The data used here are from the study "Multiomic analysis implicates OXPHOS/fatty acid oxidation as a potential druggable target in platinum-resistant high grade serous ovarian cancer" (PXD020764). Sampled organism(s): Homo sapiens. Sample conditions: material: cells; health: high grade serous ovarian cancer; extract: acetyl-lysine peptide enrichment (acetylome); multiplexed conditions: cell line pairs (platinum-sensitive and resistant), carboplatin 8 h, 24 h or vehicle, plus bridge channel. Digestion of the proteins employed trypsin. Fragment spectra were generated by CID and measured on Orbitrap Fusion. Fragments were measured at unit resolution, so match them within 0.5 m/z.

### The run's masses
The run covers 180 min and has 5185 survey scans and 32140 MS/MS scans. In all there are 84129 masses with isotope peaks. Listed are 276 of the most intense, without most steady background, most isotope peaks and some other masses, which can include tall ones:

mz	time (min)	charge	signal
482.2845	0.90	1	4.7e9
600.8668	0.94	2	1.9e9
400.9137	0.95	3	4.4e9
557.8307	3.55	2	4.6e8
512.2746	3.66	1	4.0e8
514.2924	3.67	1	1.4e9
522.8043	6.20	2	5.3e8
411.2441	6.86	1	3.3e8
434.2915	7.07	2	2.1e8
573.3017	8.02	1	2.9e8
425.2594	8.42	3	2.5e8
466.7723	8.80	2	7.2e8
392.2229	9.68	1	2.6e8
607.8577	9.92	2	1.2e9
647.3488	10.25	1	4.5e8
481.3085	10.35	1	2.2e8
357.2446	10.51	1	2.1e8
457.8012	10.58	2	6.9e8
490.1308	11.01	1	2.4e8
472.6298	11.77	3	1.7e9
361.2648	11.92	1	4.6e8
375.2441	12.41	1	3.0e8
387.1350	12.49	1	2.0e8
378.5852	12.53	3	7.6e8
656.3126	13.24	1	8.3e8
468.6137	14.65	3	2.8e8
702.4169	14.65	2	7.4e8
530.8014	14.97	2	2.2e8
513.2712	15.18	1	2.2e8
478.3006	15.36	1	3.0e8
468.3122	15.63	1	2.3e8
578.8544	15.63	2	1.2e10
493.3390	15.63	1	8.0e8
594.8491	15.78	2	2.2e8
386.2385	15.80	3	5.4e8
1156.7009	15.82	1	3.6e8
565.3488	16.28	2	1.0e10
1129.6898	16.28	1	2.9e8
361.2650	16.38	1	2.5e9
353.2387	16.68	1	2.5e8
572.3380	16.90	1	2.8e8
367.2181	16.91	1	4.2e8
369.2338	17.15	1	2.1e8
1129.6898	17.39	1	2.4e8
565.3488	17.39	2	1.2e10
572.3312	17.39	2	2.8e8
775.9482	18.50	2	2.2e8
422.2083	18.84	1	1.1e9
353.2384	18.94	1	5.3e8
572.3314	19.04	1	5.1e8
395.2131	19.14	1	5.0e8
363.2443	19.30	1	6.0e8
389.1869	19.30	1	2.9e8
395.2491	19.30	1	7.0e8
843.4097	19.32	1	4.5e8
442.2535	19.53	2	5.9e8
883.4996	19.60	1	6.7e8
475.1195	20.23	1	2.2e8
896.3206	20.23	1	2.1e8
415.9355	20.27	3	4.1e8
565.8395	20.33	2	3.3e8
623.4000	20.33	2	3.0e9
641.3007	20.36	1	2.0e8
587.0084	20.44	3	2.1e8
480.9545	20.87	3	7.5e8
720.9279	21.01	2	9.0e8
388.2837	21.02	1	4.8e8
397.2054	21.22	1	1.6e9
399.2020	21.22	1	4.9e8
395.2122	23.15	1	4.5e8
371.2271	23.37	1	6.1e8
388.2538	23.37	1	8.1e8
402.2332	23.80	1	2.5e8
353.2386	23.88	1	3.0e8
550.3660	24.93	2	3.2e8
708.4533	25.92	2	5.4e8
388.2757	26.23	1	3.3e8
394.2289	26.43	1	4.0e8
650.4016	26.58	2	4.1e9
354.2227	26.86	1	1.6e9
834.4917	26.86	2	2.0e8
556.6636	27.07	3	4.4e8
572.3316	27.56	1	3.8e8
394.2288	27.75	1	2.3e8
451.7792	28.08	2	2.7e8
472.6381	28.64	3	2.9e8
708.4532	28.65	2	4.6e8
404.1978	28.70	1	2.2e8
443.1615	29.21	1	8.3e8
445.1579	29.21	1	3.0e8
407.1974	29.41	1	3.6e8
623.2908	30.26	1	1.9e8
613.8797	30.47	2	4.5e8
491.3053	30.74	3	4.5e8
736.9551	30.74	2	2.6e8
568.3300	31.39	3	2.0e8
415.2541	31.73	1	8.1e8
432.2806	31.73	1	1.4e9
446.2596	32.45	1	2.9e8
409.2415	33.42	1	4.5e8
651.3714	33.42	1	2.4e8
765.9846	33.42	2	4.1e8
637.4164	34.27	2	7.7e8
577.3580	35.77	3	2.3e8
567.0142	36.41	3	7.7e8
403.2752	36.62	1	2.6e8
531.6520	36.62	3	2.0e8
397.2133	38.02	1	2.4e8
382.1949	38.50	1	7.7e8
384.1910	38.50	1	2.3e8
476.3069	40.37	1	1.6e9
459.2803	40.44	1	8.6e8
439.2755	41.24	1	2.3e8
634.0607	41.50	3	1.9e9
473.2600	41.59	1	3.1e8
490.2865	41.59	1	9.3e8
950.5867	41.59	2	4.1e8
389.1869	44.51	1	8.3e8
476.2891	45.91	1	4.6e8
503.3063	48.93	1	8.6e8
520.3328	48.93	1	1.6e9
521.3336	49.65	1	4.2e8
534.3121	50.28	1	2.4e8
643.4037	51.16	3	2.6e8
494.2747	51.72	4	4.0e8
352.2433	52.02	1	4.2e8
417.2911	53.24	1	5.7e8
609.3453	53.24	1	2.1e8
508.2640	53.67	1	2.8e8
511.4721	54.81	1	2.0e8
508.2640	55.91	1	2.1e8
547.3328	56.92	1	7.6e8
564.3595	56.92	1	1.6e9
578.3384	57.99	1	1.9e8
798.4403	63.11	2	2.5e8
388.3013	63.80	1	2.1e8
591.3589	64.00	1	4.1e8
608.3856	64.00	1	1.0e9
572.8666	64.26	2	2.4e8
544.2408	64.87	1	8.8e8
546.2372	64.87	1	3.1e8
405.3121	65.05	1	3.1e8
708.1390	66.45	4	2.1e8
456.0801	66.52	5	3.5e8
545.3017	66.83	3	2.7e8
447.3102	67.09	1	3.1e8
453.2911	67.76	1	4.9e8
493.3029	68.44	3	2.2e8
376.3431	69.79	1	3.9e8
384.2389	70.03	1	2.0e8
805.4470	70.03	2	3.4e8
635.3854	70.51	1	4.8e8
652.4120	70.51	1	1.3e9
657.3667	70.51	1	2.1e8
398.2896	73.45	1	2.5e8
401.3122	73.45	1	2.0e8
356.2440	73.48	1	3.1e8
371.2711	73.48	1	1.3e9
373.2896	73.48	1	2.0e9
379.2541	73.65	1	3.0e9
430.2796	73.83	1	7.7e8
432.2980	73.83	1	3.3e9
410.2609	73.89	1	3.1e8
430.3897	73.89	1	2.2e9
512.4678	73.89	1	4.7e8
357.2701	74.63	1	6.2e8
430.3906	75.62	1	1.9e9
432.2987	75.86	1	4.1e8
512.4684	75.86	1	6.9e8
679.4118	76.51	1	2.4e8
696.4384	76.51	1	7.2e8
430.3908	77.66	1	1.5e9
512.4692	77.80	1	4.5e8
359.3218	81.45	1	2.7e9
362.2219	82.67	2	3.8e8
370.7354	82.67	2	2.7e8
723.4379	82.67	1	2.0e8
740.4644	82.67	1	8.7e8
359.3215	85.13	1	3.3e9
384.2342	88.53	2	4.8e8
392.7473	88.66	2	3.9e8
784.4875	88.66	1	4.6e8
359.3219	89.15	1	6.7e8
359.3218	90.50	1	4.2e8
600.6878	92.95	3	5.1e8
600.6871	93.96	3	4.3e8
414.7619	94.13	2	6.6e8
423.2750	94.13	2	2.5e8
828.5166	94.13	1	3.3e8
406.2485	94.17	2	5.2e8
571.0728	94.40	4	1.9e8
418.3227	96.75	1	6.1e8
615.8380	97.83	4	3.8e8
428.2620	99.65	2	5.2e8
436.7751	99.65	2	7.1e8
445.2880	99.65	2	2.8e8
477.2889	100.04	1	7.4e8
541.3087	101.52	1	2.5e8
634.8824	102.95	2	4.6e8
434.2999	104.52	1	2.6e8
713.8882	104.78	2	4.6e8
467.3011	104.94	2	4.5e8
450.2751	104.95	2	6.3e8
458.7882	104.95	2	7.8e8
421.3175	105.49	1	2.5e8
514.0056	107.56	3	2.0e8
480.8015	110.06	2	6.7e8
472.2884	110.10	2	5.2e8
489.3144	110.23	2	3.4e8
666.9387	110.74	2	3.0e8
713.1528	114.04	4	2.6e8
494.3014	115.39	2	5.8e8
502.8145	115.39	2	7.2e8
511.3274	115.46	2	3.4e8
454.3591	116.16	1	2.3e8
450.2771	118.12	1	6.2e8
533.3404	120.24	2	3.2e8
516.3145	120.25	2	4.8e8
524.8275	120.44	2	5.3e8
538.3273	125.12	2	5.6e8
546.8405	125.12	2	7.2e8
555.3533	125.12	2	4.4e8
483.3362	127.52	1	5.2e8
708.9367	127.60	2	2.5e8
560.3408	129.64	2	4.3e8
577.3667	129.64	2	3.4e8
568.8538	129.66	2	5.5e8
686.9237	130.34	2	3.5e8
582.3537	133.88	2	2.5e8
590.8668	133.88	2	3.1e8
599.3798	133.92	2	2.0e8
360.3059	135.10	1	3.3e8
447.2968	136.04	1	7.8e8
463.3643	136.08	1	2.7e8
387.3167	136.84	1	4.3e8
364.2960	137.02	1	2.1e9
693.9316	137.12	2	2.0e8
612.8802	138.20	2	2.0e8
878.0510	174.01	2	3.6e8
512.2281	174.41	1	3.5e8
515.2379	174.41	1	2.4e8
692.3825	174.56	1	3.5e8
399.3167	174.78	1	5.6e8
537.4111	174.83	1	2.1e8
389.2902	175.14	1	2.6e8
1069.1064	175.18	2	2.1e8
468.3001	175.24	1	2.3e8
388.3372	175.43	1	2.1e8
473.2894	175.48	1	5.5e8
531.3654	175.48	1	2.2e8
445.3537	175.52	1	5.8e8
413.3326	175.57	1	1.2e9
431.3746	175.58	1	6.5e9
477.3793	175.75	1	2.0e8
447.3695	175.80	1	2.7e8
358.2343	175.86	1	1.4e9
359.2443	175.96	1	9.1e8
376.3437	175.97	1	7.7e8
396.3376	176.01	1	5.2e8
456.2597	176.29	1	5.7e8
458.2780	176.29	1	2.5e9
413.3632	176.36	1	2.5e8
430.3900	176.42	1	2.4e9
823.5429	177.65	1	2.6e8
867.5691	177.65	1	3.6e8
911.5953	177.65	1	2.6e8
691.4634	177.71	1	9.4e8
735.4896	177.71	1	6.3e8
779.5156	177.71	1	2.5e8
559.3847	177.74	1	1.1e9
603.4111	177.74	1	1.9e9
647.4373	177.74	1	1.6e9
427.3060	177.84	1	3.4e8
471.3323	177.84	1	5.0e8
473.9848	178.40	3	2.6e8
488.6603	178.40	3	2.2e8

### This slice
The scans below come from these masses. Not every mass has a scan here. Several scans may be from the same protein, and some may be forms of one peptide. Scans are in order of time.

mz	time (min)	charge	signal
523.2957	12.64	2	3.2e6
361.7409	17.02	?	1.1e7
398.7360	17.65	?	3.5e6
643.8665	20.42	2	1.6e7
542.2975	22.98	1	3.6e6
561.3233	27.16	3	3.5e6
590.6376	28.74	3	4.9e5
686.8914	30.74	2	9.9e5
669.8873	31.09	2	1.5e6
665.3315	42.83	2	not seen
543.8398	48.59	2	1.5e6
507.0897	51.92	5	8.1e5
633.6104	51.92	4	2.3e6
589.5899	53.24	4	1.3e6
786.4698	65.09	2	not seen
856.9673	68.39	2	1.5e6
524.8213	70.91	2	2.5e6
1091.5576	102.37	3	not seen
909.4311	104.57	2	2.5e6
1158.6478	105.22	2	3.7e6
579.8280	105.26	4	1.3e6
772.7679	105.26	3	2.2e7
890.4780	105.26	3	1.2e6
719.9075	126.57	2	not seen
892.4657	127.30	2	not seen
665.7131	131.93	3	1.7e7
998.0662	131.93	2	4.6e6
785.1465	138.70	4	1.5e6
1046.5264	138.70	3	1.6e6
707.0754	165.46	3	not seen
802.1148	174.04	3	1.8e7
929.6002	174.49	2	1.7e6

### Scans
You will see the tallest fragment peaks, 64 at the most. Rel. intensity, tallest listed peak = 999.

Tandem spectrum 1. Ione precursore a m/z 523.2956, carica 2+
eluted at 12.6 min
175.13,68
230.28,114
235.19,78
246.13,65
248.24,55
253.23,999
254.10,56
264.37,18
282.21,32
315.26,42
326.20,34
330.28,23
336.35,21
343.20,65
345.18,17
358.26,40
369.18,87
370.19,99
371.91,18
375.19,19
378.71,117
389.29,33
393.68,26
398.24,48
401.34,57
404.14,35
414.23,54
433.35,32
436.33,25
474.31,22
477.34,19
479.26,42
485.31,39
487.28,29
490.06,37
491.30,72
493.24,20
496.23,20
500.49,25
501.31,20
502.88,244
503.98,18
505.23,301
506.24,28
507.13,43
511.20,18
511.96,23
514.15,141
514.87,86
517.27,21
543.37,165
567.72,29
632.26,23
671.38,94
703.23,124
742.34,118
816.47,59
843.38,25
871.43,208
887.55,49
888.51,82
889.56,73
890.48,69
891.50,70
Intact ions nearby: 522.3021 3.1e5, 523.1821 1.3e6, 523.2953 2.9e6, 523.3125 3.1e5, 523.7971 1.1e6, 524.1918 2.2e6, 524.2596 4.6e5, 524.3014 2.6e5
Sequences that fit:
1. [TMT6plex]-LAEQAER (prob. 98%)
Peak annotations: 175.13 y1, 315.26 a1, 343.20 b1, 375.19 y3, 414.23 b2, 514.15 precursor-H2O 2+, 543.37 b3, 632.26 y5, 671.38 b4, 703.23 y6, 742.34 b5, 871.43 b6

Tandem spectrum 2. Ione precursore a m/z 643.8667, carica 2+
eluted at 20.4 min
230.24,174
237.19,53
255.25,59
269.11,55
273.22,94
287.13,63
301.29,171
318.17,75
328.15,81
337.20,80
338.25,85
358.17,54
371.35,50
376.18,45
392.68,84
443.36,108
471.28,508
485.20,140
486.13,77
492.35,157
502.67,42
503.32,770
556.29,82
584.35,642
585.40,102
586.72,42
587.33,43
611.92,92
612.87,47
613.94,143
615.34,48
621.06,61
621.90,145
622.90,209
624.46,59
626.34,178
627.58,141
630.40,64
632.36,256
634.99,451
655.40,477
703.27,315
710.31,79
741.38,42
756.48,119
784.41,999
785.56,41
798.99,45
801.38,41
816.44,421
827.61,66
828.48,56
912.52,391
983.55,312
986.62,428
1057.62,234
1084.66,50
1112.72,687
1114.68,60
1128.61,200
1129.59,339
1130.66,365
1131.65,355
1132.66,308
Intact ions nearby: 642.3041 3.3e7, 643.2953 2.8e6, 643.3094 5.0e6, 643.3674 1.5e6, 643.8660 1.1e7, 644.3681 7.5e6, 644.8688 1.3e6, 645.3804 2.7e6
Against scan 1, this peptide measures about 241.14 Da heavier. The peaks in common include scan 1's y5 and y6. Moved by the same mass: scan 1's b1 to 584.35 (b3 here), b2 to 655.40 (b4 here), b3 to 784.41 (b5 here), b4 to 912.52 (b6 here), b5 to 983.55 (b7 here).
Sequences that fit:
1. [TMT6plex]-AK[Acetyl]LAEQAER (prob. 99%)
Peak annotations: 273.22 a1, 287.13 y2-NH3, 301.29 b1, 358.17 y3-NH3, 392.68 b5 2+, 443.36 a2, 471.28 b2, 492.35 b7 2+, 503.32 y4, 556.29 a3, 584.35 b3, 585.40 b3 M+1, 615.34 y5-NH3, 632.36 y5, 634.99 precursor-H2O 2+, 655.40 b4, 703.27 y6, 756.48 a5, 784.41 b5, 785.56 b5 M+1, 816.44 y7, 912.52 b6, 983.55 b7, 986.62 y8, 1084.66 a8, 1112.72 b8

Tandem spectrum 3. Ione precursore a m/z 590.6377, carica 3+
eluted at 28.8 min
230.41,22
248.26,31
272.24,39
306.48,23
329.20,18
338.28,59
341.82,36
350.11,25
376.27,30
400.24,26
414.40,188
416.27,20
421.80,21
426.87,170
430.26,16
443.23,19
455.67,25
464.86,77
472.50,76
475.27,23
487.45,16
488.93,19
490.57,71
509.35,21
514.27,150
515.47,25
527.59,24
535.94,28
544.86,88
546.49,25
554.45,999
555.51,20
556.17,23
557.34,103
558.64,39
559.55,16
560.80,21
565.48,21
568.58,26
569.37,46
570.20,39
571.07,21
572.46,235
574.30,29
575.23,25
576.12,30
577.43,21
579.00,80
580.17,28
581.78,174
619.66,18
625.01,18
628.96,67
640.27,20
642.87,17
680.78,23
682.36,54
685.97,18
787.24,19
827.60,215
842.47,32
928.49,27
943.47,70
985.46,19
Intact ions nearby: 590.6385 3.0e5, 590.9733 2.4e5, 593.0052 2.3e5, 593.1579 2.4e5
Sequences that fit:
1. [TMT6plex]-GAGVPAC[Carbamidomethyl]TPC[Carbamidomethyl]K[Acetyl]QPR (prob. 99%)
Peak annotations: 272.24 y2, 400.24 y3, 414.40 y6 2+, 421.80 b7 2+, 464.86 y7 2+, 514.27 b4, 515.47 b4 M+1, 544.86 y8 2+, 628.96 y10 2+, 682.36 b6, 827.60 y6, 842.47 b7, 928.49 y7, 943.47 b8

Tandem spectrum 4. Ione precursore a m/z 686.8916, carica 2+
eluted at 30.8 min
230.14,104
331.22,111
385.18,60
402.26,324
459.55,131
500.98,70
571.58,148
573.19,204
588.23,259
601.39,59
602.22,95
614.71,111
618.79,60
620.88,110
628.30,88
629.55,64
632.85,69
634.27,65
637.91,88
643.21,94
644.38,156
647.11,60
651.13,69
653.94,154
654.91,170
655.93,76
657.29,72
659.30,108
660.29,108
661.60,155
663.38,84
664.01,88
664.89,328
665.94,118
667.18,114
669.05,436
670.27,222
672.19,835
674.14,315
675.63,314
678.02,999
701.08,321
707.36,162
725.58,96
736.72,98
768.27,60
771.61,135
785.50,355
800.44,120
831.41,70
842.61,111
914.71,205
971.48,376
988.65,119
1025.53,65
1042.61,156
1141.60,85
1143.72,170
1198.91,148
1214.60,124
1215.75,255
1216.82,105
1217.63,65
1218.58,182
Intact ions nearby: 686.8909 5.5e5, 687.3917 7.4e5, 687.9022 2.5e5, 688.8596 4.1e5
Sequences that fit:
1. [TMT6plex]-TQNVLGEK[Acetyl]GR (prob. 99%)
Peak annotations: 331.22 b1, 385.18 y3-NH3, 402.26 y3, 573.19 b3, 588.23 y5, 644.38 a4, 672.19 b4, 678.02 precursor-H2O 2+, 701.08 y6, 768.27 b5-NH3, 785.50 b5, 800.44 y7, 842.61 b6, 914.71 y8, 971.48 b7, 1025.53 y9-NH3, 1042.61 y9, 1141.60 b8

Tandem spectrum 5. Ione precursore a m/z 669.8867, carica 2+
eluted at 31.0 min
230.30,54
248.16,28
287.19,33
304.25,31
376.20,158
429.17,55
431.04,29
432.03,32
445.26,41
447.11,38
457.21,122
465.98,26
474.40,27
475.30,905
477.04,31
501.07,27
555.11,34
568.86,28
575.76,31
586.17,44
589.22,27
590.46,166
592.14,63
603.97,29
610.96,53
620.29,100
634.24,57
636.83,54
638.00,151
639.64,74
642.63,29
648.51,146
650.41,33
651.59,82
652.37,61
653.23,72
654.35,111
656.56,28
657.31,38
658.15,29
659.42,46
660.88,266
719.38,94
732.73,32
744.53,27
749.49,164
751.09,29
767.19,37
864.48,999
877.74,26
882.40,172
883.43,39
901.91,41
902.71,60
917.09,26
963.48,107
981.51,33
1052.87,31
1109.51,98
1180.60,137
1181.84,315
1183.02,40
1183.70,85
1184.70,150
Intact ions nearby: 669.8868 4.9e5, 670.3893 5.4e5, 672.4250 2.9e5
Sequences that fit:
1. [TMT6plex]-GK[Acetyl]YEDVK[TMT6plex] (prob. 99%)
Peak annotations: 287.19 b1, 376.20 y1, 429.17 a2, 457.21 b2, 475.30 y2, 590.46 y3, 620.29 b3, 660.88 precursor-H2O 2+, 719.38 y4, 749.49 b4, 864.48 b5, 882.40 y5, 883.43 y5 M+1, 963.48 b6

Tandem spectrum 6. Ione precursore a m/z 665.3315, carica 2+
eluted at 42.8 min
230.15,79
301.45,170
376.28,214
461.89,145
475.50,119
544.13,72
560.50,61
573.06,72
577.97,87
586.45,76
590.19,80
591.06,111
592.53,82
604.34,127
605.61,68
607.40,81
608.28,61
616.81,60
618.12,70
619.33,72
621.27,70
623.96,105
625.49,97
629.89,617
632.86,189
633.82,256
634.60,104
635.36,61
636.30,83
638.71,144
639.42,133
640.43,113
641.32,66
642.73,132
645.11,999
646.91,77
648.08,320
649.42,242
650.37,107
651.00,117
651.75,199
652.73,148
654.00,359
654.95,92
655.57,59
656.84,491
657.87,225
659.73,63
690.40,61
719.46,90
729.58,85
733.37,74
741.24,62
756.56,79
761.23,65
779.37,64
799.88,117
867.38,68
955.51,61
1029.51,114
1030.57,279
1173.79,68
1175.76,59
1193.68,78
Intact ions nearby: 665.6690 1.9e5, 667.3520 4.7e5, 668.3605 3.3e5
Sequences that fit: none found

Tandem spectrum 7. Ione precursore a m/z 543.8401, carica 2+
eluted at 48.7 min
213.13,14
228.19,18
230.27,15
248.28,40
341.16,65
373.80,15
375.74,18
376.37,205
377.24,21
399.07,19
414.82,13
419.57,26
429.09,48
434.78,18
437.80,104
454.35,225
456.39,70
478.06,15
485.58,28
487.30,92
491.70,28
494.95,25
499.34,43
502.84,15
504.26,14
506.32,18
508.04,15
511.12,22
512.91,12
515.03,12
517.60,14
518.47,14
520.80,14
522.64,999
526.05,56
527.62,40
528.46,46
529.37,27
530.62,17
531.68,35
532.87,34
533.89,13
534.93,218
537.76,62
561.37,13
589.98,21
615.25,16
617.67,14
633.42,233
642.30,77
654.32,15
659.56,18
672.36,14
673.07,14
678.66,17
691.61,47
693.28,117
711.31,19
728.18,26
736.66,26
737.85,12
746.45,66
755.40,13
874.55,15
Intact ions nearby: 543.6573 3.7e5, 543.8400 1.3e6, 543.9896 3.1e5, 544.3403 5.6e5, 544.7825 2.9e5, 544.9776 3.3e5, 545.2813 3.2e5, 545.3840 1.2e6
Sequences that fit:
1. [Acetyl]-AVQISK[Acetyl]K[TMT6plex] (prob. 75%)
Peak annotations: 341.16 b3, 376.37 y1, 377.24 y1 M+1, 437.80 y5 2+, 454.35 b4, 487.30 y6 2+, 528.46 y2-H2O, 534.93 precursor-H2O 2+, 633.42 y3, 693.28 b6-H2O, 746.45 y4

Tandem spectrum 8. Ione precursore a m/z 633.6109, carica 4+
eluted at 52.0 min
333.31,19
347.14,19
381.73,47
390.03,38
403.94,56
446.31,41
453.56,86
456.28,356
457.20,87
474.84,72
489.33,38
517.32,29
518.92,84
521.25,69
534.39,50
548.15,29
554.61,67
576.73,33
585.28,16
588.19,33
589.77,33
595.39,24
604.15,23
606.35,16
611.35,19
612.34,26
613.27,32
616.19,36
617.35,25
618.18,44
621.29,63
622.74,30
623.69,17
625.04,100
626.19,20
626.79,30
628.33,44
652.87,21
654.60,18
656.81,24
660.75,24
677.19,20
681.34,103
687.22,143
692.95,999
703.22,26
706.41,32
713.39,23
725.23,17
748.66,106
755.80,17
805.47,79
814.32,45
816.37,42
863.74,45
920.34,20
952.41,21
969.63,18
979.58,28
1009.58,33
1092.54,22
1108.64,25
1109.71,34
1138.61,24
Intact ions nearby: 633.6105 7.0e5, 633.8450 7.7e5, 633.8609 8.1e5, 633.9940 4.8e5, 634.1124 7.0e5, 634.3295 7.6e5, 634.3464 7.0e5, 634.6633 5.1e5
Sequences that fit:
1. [TMT6plex]-RAHVIVMAATNRPNSIDPALR (prob. 99%)
Peak annotations: 453.56 b6 2+, 456.28 y4, 518.92 b7 2+, 626.79 y11 2+, 692.95 b17 3+, 748.66 y14 2+, 1138.61 y10

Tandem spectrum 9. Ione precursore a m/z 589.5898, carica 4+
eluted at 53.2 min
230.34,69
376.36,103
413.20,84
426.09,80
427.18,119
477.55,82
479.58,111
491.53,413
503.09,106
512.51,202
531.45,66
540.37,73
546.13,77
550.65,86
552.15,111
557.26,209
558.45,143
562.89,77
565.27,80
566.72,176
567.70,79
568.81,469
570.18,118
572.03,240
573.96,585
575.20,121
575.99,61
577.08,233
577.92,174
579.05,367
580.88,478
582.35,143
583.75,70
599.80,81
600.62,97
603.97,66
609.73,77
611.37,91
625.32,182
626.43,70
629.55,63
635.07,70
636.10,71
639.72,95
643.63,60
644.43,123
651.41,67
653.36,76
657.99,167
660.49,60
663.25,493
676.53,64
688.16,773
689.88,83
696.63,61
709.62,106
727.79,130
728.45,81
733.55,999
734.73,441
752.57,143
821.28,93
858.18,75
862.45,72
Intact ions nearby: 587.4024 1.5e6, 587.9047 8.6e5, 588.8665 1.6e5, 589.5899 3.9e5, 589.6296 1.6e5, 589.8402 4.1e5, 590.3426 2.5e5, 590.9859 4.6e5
Sequences that fit:
1. [TMT6plex]-ARGQPLEPK[TMT6plex]VYTMGPPR (prob. 99%)
Peak annotations: 479.58 b9 3+, 491.53 b7 2+, 512.51 b10 3+, 557.26 y5, 600.62 b12 3+, 625.32 b4-NH3, 626.43 b4-NH3 M+1, 639.72 y9 2+, 663.25 b14 3+, 688.16 y10 2+, 709.62 b9-H2O 2+, 752.57 y11 2+, 821.28 y7

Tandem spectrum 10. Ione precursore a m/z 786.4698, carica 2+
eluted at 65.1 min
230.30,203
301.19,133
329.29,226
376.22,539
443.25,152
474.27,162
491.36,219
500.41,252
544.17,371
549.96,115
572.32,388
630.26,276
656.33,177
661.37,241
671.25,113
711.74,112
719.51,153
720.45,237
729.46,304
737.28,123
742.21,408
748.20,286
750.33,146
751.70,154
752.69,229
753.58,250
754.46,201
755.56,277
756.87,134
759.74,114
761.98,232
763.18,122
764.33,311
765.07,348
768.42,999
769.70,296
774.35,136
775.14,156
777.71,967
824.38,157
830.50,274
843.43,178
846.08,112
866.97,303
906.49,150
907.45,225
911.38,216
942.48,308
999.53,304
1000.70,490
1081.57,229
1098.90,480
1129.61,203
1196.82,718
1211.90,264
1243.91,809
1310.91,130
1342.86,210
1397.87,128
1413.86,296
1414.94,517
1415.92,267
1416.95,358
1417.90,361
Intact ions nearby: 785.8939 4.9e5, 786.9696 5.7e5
Sequences that fit:
1. [TMT6plex]-VNEK[Acetyl]TVGVIVSR (prob. 99%)
Peak annotations: 301.19 a1, 329.29 b1, 443.25 b2, 474.27 y4, 544.17 a3, 549.96 b8 2+, 572.32 b3, 630.26 y6, 729.46 y7, 742.21 b4, 777.71 precursor-H2O 2+, 830.50 y8, 843.43 b5, 942.48 b6, 999.53 b7, 1000.70 y9, 1081.57 b8-NH3, 1129.61 y10, 1211.90 b9, 1243.91 y11, 1310.91 b10, 1397.87 b11

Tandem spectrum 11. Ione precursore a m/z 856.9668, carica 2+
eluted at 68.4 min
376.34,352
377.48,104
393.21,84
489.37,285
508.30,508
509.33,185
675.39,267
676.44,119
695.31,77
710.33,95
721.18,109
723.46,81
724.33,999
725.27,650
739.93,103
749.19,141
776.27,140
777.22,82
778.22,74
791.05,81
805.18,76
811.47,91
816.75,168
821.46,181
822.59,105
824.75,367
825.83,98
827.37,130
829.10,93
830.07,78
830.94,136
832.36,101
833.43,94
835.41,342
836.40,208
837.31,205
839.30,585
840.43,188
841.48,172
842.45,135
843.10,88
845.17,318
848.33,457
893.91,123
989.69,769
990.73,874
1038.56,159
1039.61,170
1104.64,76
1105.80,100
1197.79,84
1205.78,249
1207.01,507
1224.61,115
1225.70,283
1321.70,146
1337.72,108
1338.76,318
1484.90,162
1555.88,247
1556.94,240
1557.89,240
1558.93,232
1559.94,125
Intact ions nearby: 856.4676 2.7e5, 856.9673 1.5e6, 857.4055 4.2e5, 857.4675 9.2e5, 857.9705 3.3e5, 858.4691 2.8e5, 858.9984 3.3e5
Sequences that fit:
1. [TMT6plex]-YDTDGSK[Acetyl]WIK[TMT6plex] (prob. 99%)
Peak annotations: 376.34 y1, 377.48 y1 M+1, 393.21 b1, 489.37 y2, 508.30 b2, 509.33 b2 M+1, 675.39 y3, 676.44 y3 M+1, 724.33 b4, 848.33 precursor-H2O 2+, 989.69 y6, 1038.56 b7, 1104.64 y7, 1205.78 y8, 1224.61 b8, 1337.72 b9

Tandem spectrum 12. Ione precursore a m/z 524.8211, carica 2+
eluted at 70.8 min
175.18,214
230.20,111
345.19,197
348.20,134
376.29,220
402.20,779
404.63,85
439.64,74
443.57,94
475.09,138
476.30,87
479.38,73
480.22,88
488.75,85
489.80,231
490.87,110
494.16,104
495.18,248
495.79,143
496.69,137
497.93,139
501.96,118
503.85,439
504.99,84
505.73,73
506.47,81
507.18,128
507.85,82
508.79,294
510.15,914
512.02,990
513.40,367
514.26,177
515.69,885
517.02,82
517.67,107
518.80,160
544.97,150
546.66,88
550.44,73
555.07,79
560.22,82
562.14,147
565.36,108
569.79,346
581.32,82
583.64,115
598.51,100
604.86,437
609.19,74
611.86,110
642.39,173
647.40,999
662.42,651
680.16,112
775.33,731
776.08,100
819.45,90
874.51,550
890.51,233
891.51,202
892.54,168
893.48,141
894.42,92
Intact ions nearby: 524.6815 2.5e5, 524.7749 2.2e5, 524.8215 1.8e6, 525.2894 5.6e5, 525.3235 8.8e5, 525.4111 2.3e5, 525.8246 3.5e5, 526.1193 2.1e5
Sequences that fit:
1. [TMT6plex]-GDIFLVR (prob. 50%)
Peak annotations: 175.18 y1, 402.20 b2, 515.69 precursor-H2O 2+, 647.40 y5, 662.42 b4, 775.33 b5, 874.51 b6

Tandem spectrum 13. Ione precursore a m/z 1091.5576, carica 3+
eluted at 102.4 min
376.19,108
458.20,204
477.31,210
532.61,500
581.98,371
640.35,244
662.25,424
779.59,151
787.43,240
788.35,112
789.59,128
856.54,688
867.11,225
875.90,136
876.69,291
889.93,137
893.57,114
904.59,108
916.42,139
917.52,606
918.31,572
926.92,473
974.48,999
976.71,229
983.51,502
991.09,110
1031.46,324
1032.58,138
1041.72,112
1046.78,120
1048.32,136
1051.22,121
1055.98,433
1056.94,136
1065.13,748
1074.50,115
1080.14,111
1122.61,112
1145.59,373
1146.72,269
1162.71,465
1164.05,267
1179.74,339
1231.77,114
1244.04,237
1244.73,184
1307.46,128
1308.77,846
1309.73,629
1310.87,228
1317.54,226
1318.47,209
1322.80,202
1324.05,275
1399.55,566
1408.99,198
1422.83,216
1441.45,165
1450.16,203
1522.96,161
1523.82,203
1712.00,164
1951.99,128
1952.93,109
Sequences that fit:
1. [TMT6plex]-IDAHLNK[Acetyl]VC[Carbamidomethyl]PTTETIYNDEFYTK[TMT6plex] (prob. 99%)
Peak annotations: 376.19 y1, 458.20 b2, 477.31 y2, 532.61 b7 2+, 581.98 b8 2+, 640.35 y3, 662.25 b9 2+, 779.59 b5, 787.43 y4, 788.35 y4 M+1, 867.11 b13-H2O 2+, 875.90 b13 2+, 893.57 b6, 916.42 y5, 917.52 b14-H2O 2+, 974.48 b15-H2O 2+ or b15-NH3 2+, 983.51 b15 2+, 1031.46 y6, 1032.58 y6 M+1, 1055.98 y15 2+, 1145.59 y7, 1146.72 y7 M+1, 1162.71 b8, 1244.04 b19 2+, 1308.77 y8, 1309.73 y8 M+1, 1317.54 b20 2+, 1322.80 b9

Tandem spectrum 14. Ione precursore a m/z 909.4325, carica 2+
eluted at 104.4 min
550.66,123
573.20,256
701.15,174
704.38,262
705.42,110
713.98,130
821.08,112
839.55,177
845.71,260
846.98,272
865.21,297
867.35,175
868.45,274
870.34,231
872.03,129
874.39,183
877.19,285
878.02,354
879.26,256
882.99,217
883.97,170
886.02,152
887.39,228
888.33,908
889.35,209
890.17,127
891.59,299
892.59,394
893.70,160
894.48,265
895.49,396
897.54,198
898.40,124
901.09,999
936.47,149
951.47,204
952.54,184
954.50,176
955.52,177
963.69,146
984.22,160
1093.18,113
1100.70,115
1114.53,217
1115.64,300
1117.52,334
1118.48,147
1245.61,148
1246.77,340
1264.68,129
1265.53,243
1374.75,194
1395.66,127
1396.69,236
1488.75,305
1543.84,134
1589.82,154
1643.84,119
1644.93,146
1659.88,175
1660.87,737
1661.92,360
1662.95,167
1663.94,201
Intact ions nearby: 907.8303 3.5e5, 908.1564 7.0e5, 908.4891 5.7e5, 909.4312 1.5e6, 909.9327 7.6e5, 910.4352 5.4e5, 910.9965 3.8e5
Sequences that fit:
1. [TMT6plex]-TNQMYSYFMFTR (prob. 99%)
Peak annotations: 573.20 b3, 701.15 y5, 704.38 b4, 705.42 b4 M+1, 839.55 a5, 867.35 b5, 936.47 b6-H2O, 951.47 y7, 954.50 b6, 1114.53 y8, 1117.52 b7, 1118.48 b7 M+1, 1245.61 y9, 1264.68 b8, 1395.66 b9, 1643.84 b11, 1644.93 b11 M+1

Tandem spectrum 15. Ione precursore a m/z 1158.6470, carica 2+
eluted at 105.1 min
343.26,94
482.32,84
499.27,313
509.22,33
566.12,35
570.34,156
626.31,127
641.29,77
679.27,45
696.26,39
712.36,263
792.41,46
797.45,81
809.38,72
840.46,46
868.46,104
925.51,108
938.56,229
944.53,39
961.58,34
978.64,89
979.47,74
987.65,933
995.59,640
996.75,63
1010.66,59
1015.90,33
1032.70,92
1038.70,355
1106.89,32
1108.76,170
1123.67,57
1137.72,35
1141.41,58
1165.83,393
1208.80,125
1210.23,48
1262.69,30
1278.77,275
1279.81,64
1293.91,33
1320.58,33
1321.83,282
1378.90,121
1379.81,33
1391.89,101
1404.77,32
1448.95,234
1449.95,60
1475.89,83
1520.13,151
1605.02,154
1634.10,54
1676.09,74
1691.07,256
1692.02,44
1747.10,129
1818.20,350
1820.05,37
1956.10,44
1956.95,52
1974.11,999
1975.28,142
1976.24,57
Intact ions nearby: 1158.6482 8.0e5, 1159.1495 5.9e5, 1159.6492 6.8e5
Sequences that fit:
1. [TMT6plex]-LPGEGNAGLLGLGPEAAAPGK[Acetyl]R (prob. 99%)
Peak annotations: 343.26 b1, 482.32 y4-NH3, 499.27 y4, 570.34 y5, 626.31 b4, 641.29 y6, 712.36 y7, 797.45 b6, 840.46 a7, 868.46 b7, 925.51 b8, 938.56 y9, 978.64 y10-NH3 or y21-H2O 2+, 987.65 y21 2+, 995.59 y10, 996.75 y10 M+1, 1010.66 a9, 1038.70 b9, 1108.76 y11, 1123.67 a10, 1165.83 y12, 1208.80 b11, 1278.77 y13, 1279.81 y13 M+1, 1293.91 a12, 1321.83 b12, 1378.90 b13, 1379.81 b13 M+1, 1391.89 y14, 1448.95 y15, 1449.95 y15 M+1, 1475.89 b14, 1520.13 y16, 1605.02 b15, 1634.10 y17, 1676.09 b16, 1691.07 y18, 1692.02 y18 M+1, 1747.10 b17, 1818.20 b18, 1820.05 y19, 1956.10 y21-H2O, 1956.95 y21-H2O M+1, 1974.11 y21, 1975.28 y21 M+1

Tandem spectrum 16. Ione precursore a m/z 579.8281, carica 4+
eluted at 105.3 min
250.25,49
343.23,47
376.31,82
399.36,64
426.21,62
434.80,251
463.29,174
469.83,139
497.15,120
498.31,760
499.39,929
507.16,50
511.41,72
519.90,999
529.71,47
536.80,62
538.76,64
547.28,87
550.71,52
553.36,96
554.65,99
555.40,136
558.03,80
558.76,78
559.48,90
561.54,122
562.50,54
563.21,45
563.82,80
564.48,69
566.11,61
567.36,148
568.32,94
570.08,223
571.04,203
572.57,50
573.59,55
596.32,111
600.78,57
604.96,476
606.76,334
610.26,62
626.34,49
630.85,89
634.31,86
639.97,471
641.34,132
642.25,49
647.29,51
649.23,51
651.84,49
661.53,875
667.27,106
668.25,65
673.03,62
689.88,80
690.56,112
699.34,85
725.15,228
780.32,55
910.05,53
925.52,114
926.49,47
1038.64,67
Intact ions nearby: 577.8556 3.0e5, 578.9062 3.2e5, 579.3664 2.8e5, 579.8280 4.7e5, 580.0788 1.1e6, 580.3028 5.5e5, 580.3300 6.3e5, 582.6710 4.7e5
The same neutral mass as scan 15, at another charge and at about the same time. Shared peaks include that scan's b1, b4, b8, b9, y4, y5 and y6.
Sequences that fit:
1. [TMT6plex]-LPGEGNAGLLGLGPEAAAPGK[Acetyl]R (prob. 99%)
Peak annotations: 250.25 y4 2+, 343.23 b1, 469.83 y9 2+, 497.15 b3, 498.31 y10 2+, 499.39 y4, 519.90 b9 2+, 553.36 y5-NH3, 554.65 y11 2+, 570.08 y5, 604.96 b11 2+, 626.34 b4, 630.85 y13-H2O 2+, 639.97 y13 2+, 641.34 y6, 642.25 y6 M+1, 661.53 b12 2+, 689.88 b13 2+, 725.15 y15 2+, 780.32 b6-NH3, 925.52 b8, 926.49 b8 M+1, 1038.64 b9

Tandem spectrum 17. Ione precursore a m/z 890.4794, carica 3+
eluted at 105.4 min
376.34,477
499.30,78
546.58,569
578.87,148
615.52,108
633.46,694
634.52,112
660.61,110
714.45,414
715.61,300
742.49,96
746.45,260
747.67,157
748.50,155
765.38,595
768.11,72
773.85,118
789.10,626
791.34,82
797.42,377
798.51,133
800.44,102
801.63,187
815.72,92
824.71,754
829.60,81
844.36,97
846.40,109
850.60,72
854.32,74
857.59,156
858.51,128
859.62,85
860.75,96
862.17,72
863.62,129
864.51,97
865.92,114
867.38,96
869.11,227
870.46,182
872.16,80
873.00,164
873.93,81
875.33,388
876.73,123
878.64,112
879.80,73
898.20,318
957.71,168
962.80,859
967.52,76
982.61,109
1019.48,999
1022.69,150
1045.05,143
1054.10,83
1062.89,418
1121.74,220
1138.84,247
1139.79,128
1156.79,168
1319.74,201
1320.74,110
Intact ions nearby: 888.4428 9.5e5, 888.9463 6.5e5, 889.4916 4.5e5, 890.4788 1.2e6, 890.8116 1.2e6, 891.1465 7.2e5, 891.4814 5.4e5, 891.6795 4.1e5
Sequences that fit:
1. [TMT6plex]-GIVDQSQQAYQEAFEISK[Acetyl]K[TMT6plex] (prob. 99%)
Peak annotations: 376.34 y1, 499.30 b3, 546.58 y2, 578.87 b9 2+, 615.52 y3-H2O, 633.46 y3, 634.52 y3 M+1, 660.61 b10 2+, 742.49 b5, 746.45 y4, 789.10 b12 2+, 824.71 b13 2+, 829.60 b6, 875.33 y5, 898.20 b14 2+, 957.71 b7, 962.80 b15 2+, 1019.48 b16 2+, 1022.69 y6, 1062.89 b17 2+, 1156.79 b9, 1319.74 b10, 1320.74 b10 M+1

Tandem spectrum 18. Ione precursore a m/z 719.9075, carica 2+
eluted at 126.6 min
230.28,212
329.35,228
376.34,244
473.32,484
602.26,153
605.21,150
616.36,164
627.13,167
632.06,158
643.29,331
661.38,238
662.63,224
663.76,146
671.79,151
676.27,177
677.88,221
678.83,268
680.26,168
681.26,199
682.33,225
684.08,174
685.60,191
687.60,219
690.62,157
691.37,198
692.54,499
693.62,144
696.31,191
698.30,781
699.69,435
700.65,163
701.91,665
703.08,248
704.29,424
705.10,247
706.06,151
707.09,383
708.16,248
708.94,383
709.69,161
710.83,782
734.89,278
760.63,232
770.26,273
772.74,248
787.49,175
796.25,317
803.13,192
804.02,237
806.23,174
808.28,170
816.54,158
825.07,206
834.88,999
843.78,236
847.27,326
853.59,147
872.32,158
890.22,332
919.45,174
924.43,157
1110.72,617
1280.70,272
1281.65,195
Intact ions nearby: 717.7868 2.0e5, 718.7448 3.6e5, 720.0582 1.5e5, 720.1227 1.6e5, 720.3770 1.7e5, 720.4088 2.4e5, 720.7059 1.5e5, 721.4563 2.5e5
Sequences that fit:
1. [TMT6plex]-VWQYITLMR (prob. 90%)
Peak annotations: 329.35 b1, 616.36 y5-NH3, 643.29 b3, 710.83 precursor-H2O 2+, 796.25 y6, 806.23 b4, 919.45 b5, 924.43 y7, 1110.72 y8

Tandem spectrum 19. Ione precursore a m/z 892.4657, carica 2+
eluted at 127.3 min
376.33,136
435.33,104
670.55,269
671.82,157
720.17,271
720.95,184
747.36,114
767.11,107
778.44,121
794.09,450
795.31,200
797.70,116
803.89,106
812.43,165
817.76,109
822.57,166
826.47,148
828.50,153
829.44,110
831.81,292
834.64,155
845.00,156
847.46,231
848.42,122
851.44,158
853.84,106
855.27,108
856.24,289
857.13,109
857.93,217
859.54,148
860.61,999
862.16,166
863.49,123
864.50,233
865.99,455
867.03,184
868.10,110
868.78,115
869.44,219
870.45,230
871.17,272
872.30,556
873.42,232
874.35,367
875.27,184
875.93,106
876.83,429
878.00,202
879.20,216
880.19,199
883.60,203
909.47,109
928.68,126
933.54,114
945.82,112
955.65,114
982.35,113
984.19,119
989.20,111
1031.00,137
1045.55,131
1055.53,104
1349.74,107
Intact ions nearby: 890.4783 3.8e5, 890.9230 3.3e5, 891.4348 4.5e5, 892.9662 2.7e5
Sequences that fit:
1. [TMT6plex]-AK[Acetyl]FEELNMDLFR (prob. 90%)
Peak annotations: 435.33 y3, 747.36 b4, 859.54 b5-NH3, 883.60 precursor-H2O 2+, 1349.74 b9

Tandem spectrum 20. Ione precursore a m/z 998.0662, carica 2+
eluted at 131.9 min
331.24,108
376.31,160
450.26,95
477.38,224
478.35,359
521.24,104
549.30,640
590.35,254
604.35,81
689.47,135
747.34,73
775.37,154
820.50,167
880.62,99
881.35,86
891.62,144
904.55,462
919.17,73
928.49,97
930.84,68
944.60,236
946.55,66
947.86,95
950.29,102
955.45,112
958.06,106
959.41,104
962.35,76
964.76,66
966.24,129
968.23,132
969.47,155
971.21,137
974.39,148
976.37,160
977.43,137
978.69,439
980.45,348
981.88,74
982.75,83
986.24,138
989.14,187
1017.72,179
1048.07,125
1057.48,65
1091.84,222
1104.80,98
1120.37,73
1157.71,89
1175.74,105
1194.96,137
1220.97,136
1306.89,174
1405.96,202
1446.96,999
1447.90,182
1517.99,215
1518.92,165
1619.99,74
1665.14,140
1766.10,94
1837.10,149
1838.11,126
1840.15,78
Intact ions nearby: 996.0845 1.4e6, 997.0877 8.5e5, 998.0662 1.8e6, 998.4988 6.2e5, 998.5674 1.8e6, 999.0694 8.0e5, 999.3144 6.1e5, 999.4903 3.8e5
Sequences that fit:
1. [TMT6plex]-TFAPEEISAMVLTK[TMT6plex] (prob. 99%)
Peak annotations: 331.24 b1, 376.31 y1, 450.26 a2, 477.38 y2, 478.35 b2, 521.24 a3, 549.30 b3, 590.35 y3, 689.47 y4, 747.34 a5, 775.37 b5, 820.50 y5, 891.62 y6, 904.55 b6, 978.69 y7, 989.14 precursor-H2O 2+, 1017.72 b7, 1091.84 y8, 1104.80 b8, 1157.71 b9-H2O, 1175.74 b9, 1220.97 y9, 1306.89 b10, 1405.96 b11, 1446.96 y11, 1447.90 y11 M+1, 1517.99 y12, 1619.99 b13, 1665.14 y13

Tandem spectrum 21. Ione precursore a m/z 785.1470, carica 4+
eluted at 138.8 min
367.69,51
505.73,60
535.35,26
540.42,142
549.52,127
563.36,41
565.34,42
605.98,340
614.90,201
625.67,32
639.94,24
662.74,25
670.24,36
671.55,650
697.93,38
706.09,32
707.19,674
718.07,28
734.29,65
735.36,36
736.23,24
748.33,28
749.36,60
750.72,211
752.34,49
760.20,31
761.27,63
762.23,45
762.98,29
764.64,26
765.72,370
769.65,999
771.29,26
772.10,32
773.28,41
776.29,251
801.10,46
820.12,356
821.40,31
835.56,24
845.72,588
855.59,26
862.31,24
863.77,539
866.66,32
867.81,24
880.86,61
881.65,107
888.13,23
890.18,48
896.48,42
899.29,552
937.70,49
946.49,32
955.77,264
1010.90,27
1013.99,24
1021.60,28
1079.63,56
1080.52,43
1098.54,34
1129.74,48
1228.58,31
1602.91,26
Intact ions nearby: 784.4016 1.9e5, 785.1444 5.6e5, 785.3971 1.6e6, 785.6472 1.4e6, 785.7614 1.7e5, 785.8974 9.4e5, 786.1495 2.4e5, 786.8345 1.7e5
Sequences that fit:
1. [TMT6plex]-YAVWFGGSMLASTPEFYQVC[Carbamidomethyl]HTK[TMT6plex] (prob. 90%)
Peak annotations: 535.35 a3, 540.42 b8-H2O 2+, 549.52 b8 2+, 563.36 b3, 614.90 b9 2+, 671.55 b10 2+, 707.19 b11 2+, 749.36 b4, 750.72 b12 2+, 769.65 y10 2+, 801.10 b13 2+, 820.12 y11 2+, 863.77 y12 2+, 896.48 b5, 899.29 y13 2+, 955.77 y14 2+, 1079.63 b8-H2O, 1080.52 b8-H2O M+1, 1228.58 b9

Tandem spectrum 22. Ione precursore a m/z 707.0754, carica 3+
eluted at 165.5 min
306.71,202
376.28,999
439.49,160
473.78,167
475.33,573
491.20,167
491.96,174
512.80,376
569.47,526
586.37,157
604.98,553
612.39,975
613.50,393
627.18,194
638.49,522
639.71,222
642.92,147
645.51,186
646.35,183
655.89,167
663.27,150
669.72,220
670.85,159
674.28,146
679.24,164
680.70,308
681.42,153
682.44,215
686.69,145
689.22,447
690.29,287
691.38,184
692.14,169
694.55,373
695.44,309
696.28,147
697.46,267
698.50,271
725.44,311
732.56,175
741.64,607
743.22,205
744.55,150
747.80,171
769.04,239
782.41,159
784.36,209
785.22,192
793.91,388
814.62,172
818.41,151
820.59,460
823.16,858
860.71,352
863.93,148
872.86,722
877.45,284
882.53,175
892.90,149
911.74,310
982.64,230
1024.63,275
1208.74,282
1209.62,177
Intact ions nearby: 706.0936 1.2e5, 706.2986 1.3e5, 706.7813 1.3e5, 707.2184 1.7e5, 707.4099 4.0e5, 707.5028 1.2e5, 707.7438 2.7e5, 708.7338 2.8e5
Sequences that fit:
1. [TMT6plex]-VNFSEAFIAWIHVK[TMT6plex] (prob. 99%)
Peak annotations: 306.71 y3 2+, 376.28 y1, 475.33 y2, 491.96 y6 2+, 512.80 b7 2+, 569.47 b8 2+, 604.98 b9 2+, 612.39 y3, 613.50 y3 M+1, 725.44 y4, 823.16 b12 2+, 872.86 b13 2+, 877.45 b6, 911.74 y5, 982.64 y6, 1024.63 b7, 1208.74 b9, 1209.62 b9 M+1

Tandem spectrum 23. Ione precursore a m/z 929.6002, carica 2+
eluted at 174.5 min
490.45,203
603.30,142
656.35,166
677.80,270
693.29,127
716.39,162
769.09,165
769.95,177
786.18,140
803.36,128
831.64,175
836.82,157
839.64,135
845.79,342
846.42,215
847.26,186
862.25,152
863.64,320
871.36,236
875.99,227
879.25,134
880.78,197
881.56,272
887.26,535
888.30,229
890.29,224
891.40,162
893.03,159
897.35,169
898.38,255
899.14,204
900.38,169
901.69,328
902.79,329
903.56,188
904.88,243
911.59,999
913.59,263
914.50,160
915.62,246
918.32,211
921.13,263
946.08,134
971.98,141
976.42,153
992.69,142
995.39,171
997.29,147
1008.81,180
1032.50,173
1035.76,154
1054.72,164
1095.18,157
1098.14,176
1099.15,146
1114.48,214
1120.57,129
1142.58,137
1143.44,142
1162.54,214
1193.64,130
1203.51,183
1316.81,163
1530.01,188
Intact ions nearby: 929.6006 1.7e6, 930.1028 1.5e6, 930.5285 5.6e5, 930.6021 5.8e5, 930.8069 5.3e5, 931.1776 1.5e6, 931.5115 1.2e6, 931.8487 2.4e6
Sequences that fit:
1. [TMT6plex]-VNVNLLIFLLNK[TMT6plex] (prob. 90%)
Peak annotations: 490.45 y2, 603.30 y3, 656.35 b4, 716.39 y4, 863.64 y5, 1142.58 b8, 1316.81 y9, 1530.01 y11

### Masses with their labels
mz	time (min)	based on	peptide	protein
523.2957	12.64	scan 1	[TMT6plex]-LAEQAER	YWHAZ (or a close relative)
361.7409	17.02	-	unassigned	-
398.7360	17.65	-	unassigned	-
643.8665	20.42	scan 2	[TMT6plex]-AK[Acetyl]LAEQAER	YWHAZ (or a close relative)
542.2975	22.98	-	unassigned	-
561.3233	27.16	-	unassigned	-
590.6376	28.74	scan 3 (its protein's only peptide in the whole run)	[TMT6plex]-GAGVPAC[Carbamidomethyl]TPC[Carbamidomethyl]K[Acetyl]QPR	FBXL17 (rests on one peptide)
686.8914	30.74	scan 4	[TMT6plex]-TQNVLGEK[Acetyl]GR	RPS3
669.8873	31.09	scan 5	[TMT6plex]-GK[Acetyl]YEDVK[TMT6plex]	NCOR1
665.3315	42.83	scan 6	unassigned	-
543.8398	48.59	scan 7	[Acetyl]-AVQISK[Acetyl]K[TMT6plex] (uncertain)	RPS3, if the peptide is right
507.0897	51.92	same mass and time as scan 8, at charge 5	[TMT6plex]-RAHVIVMAATNRPNSIDPALR	VCP
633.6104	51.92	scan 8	[TMT6plex]-RAHVIVMAATNRPNSIDPALR	VCP
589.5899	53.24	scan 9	[TMT6plex]-ARGQPLEPK[TMT6plex]VYTMGPPR	-
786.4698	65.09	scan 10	[TMT6plex]-VNEK[Acetyl]TVGVIVSR	TCF20
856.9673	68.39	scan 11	[TMT6plex]-YDTDGSK[Acetyl]WIK[TMT6plex]	ACTR3
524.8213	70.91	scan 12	[TMT6plex]-GDIFLVR (uncertain)	VCP, if the peptide is right
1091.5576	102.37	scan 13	[TMT6plex]-IDAHLNK[Acetyl]VC[Carbamidomethyl]PTTETIYNDEFYTK[TMT6plex]	UBA6
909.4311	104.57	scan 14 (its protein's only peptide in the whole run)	[TMT6plex]-TNQMYSYFMFTR	NDUFAF1 (rests on one peptide)
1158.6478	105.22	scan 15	[TMT6plex]-LPGEGNAGLLGLGPEAAAPGK[Acetyl]R	BRD2
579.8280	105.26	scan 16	[TMT6plex]-LPGEGNAGLLGLGPEAAAPGK[Acetyl]R	BRD2
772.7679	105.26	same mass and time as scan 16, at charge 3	[TMT6plex]-LPGEGNAGLLGLGPEAAAPGK[Acetyl]R	BRD2
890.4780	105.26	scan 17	[TMT6plex]-GIVDQSQQAYQEAFEISK[Acetyl]K[TMT6plex]	YWHAZ
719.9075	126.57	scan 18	[TMT6plex]-VWQYITLMR	GNL2
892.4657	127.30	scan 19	[TMT6plex]-AK[Acetyl]FEELNMDLFR	HSPA5
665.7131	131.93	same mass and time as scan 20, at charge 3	[TMT6plex]-TFAPEEISAMVLTK[TMT6plex]	HSPA5
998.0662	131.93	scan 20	[TMT6plex]-TFAPEEISAMVLTK[TMT6plex]	HSPA5
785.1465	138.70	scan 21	[TMT6plex]-YAVWFGGSMLASTPEFYQVC[Carbamidomethyl]HTK[TMT6plex]	ACTR3
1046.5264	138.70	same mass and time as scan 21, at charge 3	[TMT6plex]-YAVWFGGSMLASTPEFYQVC[Carbamidomethyl]HTK[TMT6plex]	ACTR3
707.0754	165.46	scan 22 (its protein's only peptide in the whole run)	[TMT6plex]-VNFSEAFIAWIHVK[TMT6plex]	ATP6V1C1 (rests on one peptide)
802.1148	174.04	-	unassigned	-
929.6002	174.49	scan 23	[TMT6plex]-VNVNLLIFLLNK[TMT6plex]	IQGAP1 (or a close relative)

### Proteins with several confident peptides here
- Scans 1, 2 and 17: 3 peptides of 14-3-3 protein zeta/delta (YWHAZ, P63104). These scans cover residues 10-18 and 140-158 of its 245 residues. 2 of the peptides could also come from a close relative.
- Scans 11 and 21: 2 peptides of Actin-related protein 3 (ACTR3, P61158). These scans cover residues 245-254 and 375-397 of its 418 residues.
- Scans 19 and 20: 2 peptides of Endoplasmic reticulum chaperone BiP (HSPA5, P11021). These scans cover residues 139-152 and 325-336 of its 654 residues.